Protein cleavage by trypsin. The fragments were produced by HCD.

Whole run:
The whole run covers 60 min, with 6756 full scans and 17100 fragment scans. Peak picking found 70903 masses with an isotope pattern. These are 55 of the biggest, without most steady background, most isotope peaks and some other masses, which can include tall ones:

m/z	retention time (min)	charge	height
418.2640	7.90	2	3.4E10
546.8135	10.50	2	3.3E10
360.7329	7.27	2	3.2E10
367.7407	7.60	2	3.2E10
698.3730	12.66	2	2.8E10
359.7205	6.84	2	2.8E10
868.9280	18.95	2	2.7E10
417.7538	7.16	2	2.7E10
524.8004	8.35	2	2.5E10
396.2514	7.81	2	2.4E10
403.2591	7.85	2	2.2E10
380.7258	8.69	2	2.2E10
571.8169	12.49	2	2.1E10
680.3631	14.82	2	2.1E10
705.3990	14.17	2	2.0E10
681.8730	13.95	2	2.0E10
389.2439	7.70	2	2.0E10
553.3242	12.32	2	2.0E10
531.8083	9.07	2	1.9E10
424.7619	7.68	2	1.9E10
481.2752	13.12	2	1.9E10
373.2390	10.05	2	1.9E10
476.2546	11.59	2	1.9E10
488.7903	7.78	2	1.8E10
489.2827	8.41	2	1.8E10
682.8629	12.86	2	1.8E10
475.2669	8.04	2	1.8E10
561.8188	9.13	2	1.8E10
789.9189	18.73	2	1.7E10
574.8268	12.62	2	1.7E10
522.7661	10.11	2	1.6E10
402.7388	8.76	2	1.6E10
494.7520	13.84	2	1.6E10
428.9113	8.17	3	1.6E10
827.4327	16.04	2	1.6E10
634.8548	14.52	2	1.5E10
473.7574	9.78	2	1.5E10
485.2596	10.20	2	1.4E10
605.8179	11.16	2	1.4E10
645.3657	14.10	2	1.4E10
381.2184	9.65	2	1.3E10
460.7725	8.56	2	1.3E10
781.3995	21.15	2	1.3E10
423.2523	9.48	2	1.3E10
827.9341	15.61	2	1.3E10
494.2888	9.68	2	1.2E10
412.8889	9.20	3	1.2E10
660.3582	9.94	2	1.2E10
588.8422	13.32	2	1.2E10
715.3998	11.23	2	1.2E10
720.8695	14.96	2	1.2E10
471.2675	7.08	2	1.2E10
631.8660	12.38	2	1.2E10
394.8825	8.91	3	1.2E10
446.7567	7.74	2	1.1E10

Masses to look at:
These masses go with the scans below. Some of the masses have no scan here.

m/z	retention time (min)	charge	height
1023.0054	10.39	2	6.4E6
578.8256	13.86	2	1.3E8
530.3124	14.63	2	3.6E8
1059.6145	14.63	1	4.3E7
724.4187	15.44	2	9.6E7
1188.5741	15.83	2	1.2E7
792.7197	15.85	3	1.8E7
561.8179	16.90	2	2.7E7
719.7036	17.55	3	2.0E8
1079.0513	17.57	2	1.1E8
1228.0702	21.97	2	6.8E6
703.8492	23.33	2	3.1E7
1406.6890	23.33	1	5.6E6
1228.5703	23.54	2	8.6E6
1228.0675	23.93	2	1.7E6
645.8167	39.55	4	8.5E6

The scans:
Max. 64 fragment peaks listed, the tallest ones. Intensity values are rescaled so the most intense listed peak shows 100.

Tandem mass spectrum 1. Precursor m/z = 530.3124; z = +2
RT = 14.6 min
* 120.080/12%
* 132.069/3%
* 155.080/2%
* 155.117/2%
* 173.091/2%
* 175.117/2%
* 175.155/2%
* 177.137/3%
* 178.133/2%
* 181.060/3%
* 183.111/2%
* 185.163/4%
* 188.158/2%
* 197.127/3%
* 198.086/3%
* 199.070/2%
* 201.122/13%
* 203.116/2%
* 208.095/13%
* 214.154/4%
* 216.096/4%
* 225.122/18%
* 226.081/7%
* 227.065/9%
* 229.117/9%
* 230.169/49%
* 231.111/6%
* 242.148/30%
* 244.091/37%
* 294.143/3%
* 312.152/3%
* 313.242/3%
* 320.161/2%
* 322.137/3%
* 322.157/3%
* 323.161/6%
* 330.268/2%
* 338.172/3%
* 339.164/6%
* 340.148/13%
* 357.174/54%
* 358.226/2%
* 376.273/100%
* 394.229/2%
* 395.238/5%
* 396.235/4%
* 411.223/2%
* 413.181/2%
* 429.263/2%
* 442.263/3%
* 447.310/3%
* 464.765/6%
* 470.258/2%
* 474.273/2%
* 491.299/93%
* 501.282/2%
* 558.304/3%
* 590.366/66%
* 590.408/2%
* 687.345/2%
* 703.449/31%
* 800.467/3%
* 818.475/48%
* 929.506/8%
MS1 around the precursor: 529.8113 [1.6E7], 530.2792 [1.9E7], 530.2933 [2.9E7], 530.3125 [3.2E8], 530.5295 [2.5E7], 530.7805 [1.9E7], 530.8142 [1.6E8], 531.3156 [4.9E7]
Candidate: LQDLVDK(tmt) [98%]
Peak assignments:
- internal DL-CO, 201.122
- a2, 214.154
- internal QD-CO, 216.096
- b2-NH3, 225.122
- internal DL, 229.117
- intact tag, 230.169
- b2, 242.148
- internal QD, 244.091
- b3-H2O, 339.164
- b3-NH3, 340.148
- b3, 357.174
- y1, 376.273
- a4, 442.263
- y6-H2O(2+), 464.765
- b4, 470.258
- y2-NH3, 474.273
- y2, 491.299
- y3, 590.366
- y4, 703.449
- y5-H2O, 800.467
- y5, 818.475
- y6-NH3, 929.506

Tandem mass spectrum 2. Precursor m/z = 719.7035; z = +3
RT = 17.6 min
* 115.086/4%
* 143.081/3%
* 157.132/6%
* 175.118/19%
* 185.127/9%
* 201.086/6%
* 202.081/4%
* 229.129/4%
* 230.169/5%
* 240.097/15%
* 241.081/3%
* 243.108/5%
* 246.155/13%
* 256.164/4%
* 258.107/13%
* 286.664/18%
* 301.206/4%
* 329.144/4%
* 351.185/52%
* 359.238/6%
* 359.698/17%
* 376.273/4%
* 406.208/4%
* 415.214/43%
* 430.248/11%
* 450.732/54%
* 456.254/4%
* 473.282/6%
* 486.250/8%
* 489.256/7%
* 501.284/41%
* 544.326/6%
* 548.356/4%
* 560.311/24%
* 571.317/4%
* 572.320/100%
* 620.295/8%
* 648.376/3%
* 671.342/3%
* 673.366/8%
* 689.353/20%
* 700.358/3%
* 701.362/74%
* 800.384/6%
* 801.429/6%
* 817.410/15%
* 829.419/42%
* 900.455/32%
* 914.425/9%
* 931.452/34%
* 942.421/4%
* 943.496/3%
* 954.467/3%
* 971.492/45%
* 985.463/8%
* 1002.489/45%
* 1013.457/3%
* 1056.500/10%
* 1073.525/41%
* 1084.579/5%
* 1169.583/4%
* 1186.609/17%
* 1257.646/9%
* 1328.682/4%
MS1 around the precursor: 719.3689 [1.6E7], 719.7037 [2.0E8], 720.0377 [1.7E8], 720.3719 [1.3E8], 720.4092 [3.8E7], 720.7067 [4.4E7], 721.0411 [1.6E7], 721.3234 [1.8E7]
Candidate: (tmt)-AEAAEQAALAANQESNIAR [99%]
Peak assignments:
- internal AA-CO, 115.086
- internal AA, 143.081
- internal AL-CO, 157.132
- y1, 175.118
- internal AL, 185.127
- internal EA, 201.086
- internal SN, 202.081
- y2-NH3, 229.129
- intact tag, 230.169
- internal EQ-H2O, 240.097
- internal NQ, 243.108
- y2, 246.155
- internal AAL, 256.164
- internal EQ, 258.107
- b1, 301.206
- internal AEQ, 329.144
- y3, 359.238
- b2, 430.248
- y4-NH3, 456.254
- y4, 473.282
- b3, 501.284
- a4, 544.326
- y5, 560.311
- b4, 572.320
- y6-H2O, 671.342
- a5, 673.366
- y6, 689.353
- b5, 701.362
- y7-NH3, 800.384
- a6, 801.429
- y7, 817.410
- b6, 829.419
- b7, 900.455
- y8-NH3, 914.425
- y8, 931.452
- a8, 943.496
- b8-NH3, 954.467
- b8, 971.492
- y9-NH3, 985.463
- y9, 1002.489
- y10-NH3, 1056.500
- y10, 1073.525
- b9, 1084.579
- y11-NH3, 1169.583
- y11, 1186.609
- y12, 1257.646
- y13, 1328.682

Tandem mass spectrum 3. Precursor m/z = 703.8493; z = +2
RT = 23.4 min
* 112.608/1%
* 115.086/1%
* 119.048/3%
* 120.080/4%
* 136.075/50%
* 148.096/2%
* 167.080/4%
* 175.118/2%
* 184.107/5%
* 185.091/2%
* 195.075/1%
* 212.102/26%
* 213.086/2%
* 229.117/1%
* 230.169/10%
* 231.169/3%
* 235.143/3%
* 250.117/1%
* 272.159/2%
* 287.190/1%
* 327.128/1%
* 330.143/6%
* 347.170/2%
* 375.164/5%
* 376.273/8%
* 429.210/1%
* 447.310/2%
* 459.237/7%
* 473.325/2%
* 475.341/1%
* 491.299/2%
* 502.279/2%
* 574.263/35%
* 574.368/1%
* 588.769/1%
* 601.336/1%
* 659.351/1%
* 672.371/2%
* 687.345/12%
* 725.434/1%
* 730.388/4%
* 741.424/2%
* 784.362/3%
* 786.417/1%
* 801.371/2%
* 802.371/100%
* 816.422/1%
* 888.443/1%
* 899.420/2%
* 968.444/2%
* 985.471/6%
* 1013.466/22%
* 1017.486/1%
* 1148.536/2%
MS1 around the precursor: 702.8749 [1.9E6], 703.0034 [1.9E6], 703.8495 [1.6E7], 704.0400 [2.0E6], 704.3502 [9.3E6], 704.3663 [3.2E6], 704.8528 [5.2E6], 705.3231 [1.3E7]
Candidate: (tmt)-GGDDLDPNYVL [99%]
Peak assignments:
- imm(Y), 136.075
- internal PN-CO, 184.107
- internal DP-CO, 185.091
- internal PN, 212.102
- internal DP, 213.086
- internal DL, 229.117
- intact tag, 230.169
- y2, 231.169
- b1, 287.190
- internal DPN, 327.128
- internal PNY, 375.164
- b3, 459.237
- b4, 574.263
- a5, 659.351
- b5, 687.345
- b6-H2O, 784.362
- b6, 802.371
- b7, 899.420
- a8, 985.471
- b8, 1013.466

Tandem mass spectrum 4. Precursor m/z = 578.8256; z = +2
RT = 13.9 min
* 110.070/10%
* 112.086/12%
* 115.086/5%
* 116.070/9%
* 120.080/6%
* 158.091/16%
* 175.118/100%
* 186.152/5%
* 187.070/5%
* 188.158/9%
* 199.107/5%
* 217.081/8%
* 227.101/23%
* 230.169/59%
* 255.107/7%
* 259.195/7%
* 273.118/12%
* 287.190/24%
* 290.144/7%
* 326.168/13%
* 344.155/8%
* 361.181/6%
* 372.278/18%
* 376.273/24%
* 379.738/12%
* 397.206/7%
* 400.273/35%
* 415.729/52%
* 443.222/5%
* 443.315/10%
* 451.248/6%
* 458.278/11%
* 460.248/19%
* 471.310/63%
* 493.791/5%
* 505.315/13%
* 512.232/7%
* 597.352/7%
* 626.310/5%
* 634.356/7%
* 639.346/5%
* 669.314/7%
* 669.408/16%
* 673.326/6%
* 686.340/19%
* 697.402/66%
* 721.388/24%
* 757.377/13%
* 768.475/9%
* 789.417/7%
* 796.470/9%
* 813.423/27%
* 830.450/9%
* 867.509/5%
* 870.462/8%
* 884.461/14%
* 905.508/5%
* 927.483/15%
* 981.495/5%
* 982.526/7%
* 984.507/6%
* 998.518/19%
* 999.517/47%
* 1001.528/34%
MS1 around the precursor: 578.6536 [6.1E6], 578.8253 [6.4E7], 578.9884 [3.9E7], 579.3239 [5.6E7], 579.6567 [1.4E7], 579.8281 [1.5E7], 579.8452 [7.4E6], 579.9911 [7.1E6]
Candidate: (tmt)-GLAPEVADR [99%]
Peak assignments:
- imm(R-NH3), 112.086
- y1-NH3, 158.091
- y1, 175.118
- internal AD, 187.070
- internal PE-CO, 199.107
- internal PE, 227.101
- intact tag, 230.169
- a1, 259.195
- y2-NH3, 273.118
- b1, 287.190
- y2, 290.144
- internal PEV, 326.168
- y3-NH3, 344.155
- y3, 361.181
- a2, 372.278
- internal APEV, 397.206
- b2, 400.273
- y4-NH3, 443.222
- a3, 443.315
- y4, 460.248
- b3, 471.310
- internal PEVAD, 512.232
- y6-NH3, 669.314
- a5, 669.408
- y6, 686.340
- b5, 697.402
- y7, 757.377
- a6, 768.475
- b6, 796.470
- b7, 867.509
- y8, 870.462
- b8, 982.526

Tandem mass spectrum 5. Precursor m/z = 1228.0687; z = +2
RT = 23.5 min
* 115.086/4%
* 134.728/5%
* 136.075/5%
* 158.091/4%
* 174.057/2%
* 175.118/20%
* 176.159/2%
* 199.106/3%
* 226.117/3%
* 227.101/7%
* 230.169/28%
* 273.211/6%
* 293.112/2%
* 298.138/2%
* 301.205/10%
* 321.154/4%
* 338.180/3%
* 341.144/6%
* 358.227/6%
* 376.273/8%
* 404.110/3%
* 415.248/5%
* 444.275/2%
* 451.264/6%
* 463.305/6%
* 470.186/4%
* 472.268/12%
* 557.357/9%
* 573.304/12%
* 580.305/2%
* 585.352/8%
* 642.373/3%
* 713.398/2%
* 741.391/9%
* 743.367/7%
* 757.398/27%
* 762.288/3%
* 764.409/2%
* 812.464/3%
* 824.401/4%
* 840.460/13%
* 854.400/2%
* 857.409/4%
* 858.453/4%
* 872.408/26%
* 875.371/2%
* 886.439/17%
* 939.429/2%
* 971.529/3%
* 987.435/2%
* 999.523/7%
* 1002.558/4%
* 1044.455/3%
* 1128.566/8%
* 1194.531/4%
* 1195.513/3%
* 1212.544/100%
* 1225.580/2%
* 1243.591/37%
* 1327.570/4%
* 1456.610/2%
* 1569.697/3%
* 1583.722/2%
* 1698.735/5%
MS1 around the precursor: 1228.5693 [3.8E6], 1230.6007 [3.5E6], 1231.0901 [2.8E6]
Candidate: (tmt)-AGGGIGDEIEDPAGDEYEIYR [50%] or (tmt)-AGGGIGDEIEDPAGDEYELYR [50%]
Mass alone cannot separate the I and L versions.
Peak assignments, assuming the first:
- imm(Y), 136.075
- y1-NH3, 158.091
- y1, 175.118
- internal PAG, 226.117
- intact tag, 230.169
- a1, 273.211
- internal EY, 293.112
- b1, 301.205
- y2-NH3, 321.154
- y2, 338.180
- internal DPAG, 341.144
- b2, 358.227
- b3, 415.248
- a4, 444.275
- y3, 451.264
- internal PAGDE, 470.186
- b4, 472.268
- a5, 557.357
- y4, 580.305
- b5, 585.352
- b6, 642.373
- y5, 743.367
- b7, 757.398
- y6-H2O, 854.400
- y6, 872.408
- b8, 886.439
- a9, 971.529
- y7, 987.435
- b9, 999.523
- y8, 1044.455
- b10, 1128.566
- y10-H2O, 1194.531
- y10-NH3, 1195.513
- y10, 1212.544
- b11-H2O, 1225.580
- b11, 1243.591
- y11, 1327.570
- y12, 1456.610
- y13, 1569.697
- b15, 1583.722
- y14, 1698.735

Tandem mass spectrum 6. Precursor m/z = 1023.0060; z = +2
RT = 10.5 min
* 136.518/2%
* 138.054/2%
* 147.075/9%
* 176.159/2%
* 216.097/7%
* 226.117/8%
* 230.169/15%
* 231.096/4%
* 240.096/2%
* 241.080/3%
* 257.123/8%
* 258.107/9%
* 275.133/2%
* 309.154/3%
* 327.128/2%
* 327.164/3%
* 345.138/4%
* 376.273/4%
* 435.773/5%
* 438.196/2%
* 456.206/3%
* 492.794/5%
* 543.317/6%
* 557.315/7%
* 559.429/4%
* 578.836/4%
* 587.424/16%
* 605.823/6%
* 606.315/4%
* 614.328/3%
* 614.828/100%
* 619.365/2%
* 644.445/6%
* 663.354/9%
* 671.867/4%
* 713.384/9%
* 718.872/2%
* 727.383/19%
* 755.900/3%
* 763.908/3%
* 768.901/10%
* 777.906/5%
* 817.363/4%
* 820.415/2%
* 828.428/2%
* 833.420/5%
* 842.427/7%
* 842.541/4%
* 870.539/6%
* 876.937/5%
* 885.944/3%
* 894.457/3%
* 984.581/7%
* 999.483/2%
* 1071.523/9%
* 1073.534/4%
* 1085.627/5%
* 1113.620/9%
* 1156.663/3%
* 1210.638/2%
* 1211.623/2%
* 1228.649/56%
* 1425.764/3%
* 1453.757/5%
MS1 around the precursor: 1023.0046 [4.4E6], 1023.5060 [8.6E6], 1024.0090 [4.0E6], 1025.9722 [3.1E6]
Candidate: (tmt)-K(tmt)GPENEDPQTESQQ [99%]
Peak assignments:
- y1, 147.075
- internal SQ, 216.097
- internal PQ, 226.117
- intact tag, 230.169
- internal TE, 231.096
- y2-H2O, 257.123
- y2-NH3, 258.107
- y2, 275.133
- internal PQT-H2O, 309.154
- internal PQT, 327.164
- y3-NH3, 345.138
- internal PQTE, 456.206
- a1, 559.429
- b1, 587.424
- b7-H2O(2+), 605.823
- b7-NH3(2+), 606.315
- b7(2+), 614.828
- b2, 644.445
- b8(2+), 663.354
- b9-NH3(2+), 718.872
- b9(2+), 727.383
- b10-H2O(2+), 768.901
- b10(2+), 777.906
- y7, 817.363
- b11-H2O(2+), 833.420
- b11(2+), 842.427
- a4, 842.541
- b4, 870.539
- b12-H2O(2+), 876.937
- b12(2+), 885.944
- b5, 984.581
- a6, 1085.627
- b6, 1113.620
- b7-H2O, 1210.638
- b7-NH3, 1211.623
- b7, 1228.649
- a9, 1425.764
- b9, 1453.757

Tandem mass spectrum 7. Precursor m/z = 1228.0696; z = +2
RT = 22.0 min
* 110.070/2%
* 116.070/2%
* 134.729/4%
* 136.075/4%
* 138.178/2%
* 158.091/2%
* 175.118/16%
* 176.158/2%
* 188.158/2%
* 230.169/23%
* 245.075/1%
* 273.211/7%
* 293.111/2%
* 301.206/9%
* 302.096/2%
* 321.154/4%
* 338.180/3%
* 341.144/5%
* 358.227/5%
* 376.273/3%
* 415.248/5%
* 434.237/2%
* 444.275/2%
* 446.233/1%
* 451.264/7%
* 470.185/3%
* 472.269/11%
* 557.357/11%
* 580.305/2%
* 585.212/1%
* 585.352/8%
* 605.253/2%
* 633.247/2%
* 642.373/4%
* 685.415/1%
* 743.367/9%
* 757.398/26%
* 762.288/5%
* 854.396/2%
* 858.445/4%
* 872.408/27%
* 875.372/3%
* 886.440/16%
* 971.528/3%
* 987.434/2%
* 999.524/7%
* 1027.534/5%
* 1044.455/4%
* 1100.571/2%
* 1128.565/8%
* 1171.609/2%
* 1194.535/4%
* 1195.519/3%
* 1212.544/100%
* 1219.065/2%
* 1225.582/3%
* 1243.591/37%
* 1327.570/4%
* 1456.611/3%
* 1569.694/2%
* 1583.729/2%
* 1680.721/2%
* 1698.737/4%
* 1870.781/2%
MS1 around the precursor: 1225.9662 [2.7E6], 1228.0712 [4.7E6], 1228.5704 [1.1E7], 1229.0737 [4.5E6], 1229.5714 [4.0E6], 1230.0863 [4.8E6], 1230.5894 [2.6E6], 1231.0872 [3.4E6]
Candidate: (tmt)-AGGGIGDEIEDPAGDEYEIYR [50%] or (tmt)-AGGGIGDEIEDPAGDEYELYR [50%]
Mass alone cannot separate the I and L versions.
Peak assignments, assuming the first:
- imm(Y), 136.075
- y1-NH3, 158.091
- y1, 175.118
- intact tag, 230.169
- internal DE, 245.075
- a1, 273.211
- internal EY, 293.111
- b1, 301.206
- internal GDE, 302.096
- y2-NH3, 321.154
- y2, 338.180
- internal DPAG, 341.144
- b2, 358.227
- b3, 415.248
- y3-NH3, 434.237
- a4, 444.275
- y3, 451.264
- internal PAGDE, 470.185
- b4, 472.269
- a5, 557.357
- y4, 580.305
- b5, 585.352
- internal PAGDEY, 633.247
- b6, 642.373
- y5, 743.367
- b7, 757.398
- y6-H2O, 854.396
- a8, 858.445
- y6, 872.408
- b8, 886.440
- a9, 971.528
- y7, 987.434
- b9, 999.524
- y8, 1044.455
- a10, 1100.571
- b10, 1128.565
- y10-H2O, 1194.535
- y10-NH3, 1195.519
- y10, 1212.544
- precursor-H2O(2+), 1219.065
- b11-H2O, 1225.582
- b11, 1243.591
- y11, 1327.570
- y12, 1456.611
- y13, 1569.694
- b15, 1583.729
- y14-H2O, 1680.721
- y14, 1698.737
- y16, 1870.781

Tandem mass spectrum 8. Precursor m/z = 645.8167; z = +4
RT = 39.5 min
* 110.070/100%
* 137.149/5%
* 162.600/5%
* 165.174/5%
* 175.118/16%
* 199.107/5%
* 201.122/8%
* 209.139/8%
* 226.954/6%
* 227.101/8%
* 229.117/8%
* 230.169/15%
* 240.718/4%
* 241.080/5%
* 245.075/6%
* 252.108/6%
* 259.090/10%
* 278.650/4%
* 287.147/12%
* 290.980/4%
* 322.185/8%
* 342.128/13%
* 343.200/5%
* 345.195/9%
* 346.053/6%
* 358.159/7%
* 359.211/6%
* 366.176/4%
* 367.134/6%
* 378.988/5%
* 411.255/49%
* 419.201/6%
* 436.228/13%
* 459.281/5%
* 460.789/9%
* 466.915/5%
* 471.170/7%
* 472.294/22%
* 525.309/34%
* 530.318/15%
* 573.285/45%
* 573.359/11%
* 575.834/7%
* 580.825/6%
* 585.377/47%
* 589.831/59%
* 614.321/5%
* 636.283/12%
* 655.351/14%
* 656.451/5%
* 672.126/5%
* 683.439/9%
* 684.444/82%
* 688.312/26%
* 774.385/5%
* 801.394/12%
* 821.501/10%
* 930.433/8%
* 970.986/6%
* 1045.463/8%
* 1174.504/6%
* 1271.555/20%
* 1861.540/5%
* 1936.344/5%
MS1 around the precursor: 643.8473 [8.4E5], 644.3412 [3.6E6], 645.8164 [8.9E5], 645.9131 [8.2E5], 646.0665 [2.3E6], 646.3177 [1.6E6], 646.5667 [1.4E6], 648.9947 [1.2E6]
Candidate: (tmt)-ELLVHVEEMPEDELDHNFR [99%]
Peak assignments:
- imm(H), 110.070
- y1, 175.118
- internal PE-CO, 199.107
- internal VE-CO, 201.122
- internal PE, 227.101
- internal VE, 229.117
- intact tag, 230.169
- internal EE-H2O, 241.080
- internal ED, 245.075
- internal HN, 252.108
- internal EE, 259.090
- y4(2+), 287.147
- y2, 322.185
- internal PED, 342.128
- internal VEE, 358.159
- b1, 359.211
- internal HVE, 366.176
- internal DHN, 367.134
- b5(2+), 411.255
- y3-NH3, 419.201
- y3, 436.228
- b6(2+), 460.789
- internal PEDE, 471.170
- b2, 472.294
- b7(2+), 525.309
- y4, 573.285
- b8-H2O(2+), 580.825
- b3, 585.377
- b8(2+), 589.831
- y10(2+), 636.283
- b9(2+), 655.351
- a4, 656.451
- b4, 684.444
- y5, 688.312
- y6, 801.394
- b5, 821.501
- y7, 930.433
- y8, 1045.463
- y9, 1174.504
- y10, 1271.555

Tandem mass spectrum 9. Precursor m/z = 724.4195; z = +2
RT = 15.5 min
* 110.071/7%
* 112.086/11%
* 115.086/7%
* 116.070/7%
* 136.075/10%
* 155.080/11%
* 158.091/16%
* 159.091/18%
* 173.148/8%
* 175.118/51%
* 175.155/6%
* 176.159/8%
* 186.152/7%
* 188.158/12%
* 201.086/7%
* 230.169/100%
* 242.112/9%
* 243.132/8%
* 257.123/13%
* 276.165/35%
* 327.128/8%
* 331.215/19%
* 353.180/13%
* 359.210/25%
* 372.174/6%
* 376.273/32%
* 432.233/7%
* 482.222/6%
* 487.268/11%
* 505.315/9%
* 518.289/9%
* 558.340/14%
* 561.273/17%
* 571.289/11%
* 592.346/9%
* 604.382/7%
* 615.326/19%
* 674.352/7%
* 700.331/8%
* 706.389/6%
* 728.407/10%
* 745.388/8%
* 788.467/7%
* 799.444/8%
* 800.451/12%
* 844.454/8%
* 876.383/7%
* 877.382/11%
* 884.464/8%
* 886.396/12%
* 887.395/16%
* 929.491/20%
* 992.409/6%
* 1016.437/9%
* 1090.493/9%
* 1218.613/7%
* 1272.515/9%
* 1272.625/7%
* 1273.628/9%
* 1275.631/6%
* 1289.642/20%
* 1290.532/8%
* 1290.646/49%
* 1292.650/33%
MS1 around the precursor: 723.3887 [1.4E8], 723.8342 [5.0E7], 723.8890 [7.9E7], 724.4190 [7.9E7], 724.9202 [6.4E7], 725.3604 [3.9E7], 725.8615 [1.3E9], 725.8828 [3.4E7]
Candidate: (tmt)-EVSEAVVEK(tmt) [85%] or something unlisted [15%]
Peak assignments:
- intact tag, 230.169
- a1, 331.215
- b1, 359.210
- y1, 376.273
- y7-NH3(2+), 487.268
- y2, 505.315
- y3, 604.382
- b4, 674.352
- b5, 745.388
- b6, 844.454

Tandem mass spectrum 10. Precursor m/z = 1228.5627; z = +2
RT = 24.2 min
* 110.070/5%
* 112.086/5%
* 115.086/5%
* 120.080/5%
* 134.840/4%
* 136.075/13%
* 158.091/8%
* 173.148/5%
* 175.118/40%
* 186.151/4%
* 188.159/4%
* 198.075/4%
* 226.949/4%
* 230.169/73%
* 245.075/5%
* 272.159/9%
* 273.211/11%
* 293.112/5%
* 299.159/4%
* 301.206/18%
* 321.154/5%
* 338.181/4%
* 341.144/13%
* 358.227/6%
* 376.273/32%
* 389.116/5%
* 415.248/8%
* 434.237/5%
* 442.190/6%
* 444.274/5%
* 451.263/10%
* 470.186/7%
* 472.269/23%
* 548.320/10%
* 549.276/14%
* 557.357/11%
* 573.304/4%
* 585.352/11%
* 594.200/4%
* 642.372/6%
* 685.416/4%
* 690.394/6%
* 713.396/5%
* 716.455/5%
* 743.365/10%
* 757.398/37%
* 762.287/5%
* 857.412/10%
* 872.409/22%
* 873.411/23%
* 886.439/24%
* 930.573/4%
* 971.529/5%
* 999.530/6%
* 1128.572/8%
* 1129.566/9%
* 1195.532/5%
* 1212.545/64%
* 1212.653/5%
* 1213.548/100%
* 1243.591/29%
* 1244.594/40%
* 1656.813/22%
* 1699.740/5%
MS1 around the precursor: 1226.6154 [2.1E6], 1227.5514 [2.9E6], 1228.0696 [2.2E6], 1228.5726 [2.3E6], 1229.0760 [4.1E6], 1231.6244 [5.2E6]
Candidate: (tmt)-AGGGIGDEIEDPAGDEYEIYR isolated at M+1 [75%] or something unlisted [25%]
Peak assignments:
- imm(R-NH3), 112.086
- imm(Y), 136.075
- y1-NH3, 158.091
- y1, 175.118
- intact tag, 230.169
- internal DE, 245.075
- a1, 273.211
- internal EY, 293.112
- b1, 301.206
- y2-NH3, 321.154
- y2, 338.181
- internal DPAG, 341.144
- b2, 358.227
- b3, 415.248
- y3-NH3, 434.237
- a4, 444.274
- y3, 451.263
- internal PAGDE, 470.186
- b4, 472.269
- a5, 557.357
- b5, 585.352
- b6, 642.372
- y5, 743.365
- b7, 757.398
- y6, 872.409
- y6 M+1, 873.411
- b8, 886.439
- a9, 971.529
- b9, 999.530
- b10, 1128.572
- b10 M+1, 1129.566
- y10, 1212.545
- y10 M+1, 1213.548
- b11, 1243.591
- b11 M+1, 1244.594

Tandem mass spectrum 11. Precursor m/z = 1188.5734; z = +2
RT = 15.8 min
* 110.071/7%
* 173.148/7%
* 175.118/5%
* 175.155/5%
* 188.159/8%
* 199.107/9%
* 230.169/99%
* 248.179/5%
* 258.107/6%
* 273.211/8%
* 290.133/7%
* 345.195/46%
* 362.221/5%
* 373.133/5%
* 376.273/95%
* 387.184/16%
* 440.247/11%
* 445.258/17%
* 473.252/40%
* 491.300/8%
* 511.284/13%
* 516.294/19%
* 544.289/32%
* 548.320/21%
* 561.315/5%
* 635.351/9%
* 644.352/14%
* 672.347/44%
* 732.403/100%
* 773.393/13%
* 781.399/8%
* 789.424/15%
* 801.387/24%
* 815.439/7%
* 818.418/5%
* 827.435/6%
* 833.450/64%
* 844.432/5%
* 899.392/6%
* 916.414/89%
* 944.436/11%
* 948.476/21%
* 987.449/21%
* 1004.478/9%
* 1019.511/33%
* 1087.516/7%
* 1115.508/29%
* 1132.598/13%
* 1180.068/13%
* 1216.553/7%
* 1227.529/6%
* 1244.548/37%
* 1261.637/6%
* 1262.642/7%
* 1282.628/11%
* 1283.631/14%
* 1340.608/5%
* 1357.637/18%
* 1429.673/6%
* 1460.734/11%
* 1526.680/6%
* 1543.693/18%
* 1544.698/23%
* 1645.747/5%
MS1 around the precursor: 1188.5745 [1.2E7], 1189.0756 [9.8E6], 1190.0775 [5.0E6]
Candidate: (tmt)-DQAQEDAQEIADTPSGDK(tmt) [99%]
Peak assignments:
- internal TP, 199.107
- intact tag, 230.169
- internal QE, 258.107
- b1, 345.195
- internal QED, 373.133
- y1, 376.273
- a2, 445.258
- b2, 473.252
- y2, 491.300
- a3, 516.294
- b3, 544.289
- y3, 548.320
- y4, 635.351
- a4, 644.352
- b4, 672.347
- y5, 732.403
- a5, 773.393
- b5, 801.387
- y6-H2O, 815.439
- y6, 833.450
- b6-NH3, 899.392
- b6, 916.414
- y7, 948.476
- b7, 987.449
- y8, 1019.511
- a8, 1087.516
- b8, 1115.508
- y9, 1132.598
- precursor-NH3(2+), 1180.068
- a9, 1216.553
- b9-NH3, 1227.529
- b9, 1244.548
- y10, 1261.637
- y10 M+1, 1262.642
- b10-NH3, 1340.608
- b10, 1357.637
- y12, 1460.734
- b12-NH3, 1526.680
- b12, 1543.693
- b12 M+1, 1544.698

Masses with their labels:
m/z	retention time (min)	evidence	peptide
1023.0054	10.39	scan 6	(tmt)-K(tmt)GPENEDPQTESQQ
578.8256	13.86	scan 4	(tmt)-GLAPEVADR
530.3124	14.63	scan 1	LQDLVDK(tmt)
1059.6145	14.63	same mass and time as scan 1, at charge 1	LQDLVDK(tmt)
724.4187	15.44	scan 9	(tmt)-EVSEAVVEK(tmt)
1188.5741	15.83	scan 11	(tmt)-DQAQEDAQEIADTPSGDK(tmt)
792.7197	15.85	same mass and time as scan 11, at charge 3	(tmt)-DQAQEDAQEIADTPSGDK(tmt)
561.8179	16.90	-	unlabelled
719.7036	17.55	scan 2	(tmt)-AEAAEQAALAANQESNIAR
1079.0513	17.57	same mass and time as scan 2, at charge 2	(tmt)-AEAAEQAALAANQESNIAR
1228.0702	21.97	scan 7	(tmt)-AGGGIGDEIEDPAGDEYEIYR (I or L uncertain)
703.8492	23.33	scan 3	(tmt)-GGDDLDPNYVL
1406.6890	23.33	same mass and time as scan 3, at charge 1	(tmt)-GGDDLDPNYVL
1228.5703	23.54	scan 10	(tmt)-AGGGIGDEIEDPAGDEYEIYR isolated at M+1 (uncertain)
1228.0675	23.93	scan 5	(tmt)-AGGGIGDEIEDPAGDEYEIYR (I or L uncertain)
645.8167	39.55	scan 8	(tmt)-ELLVHVEEMPEDELDHNFR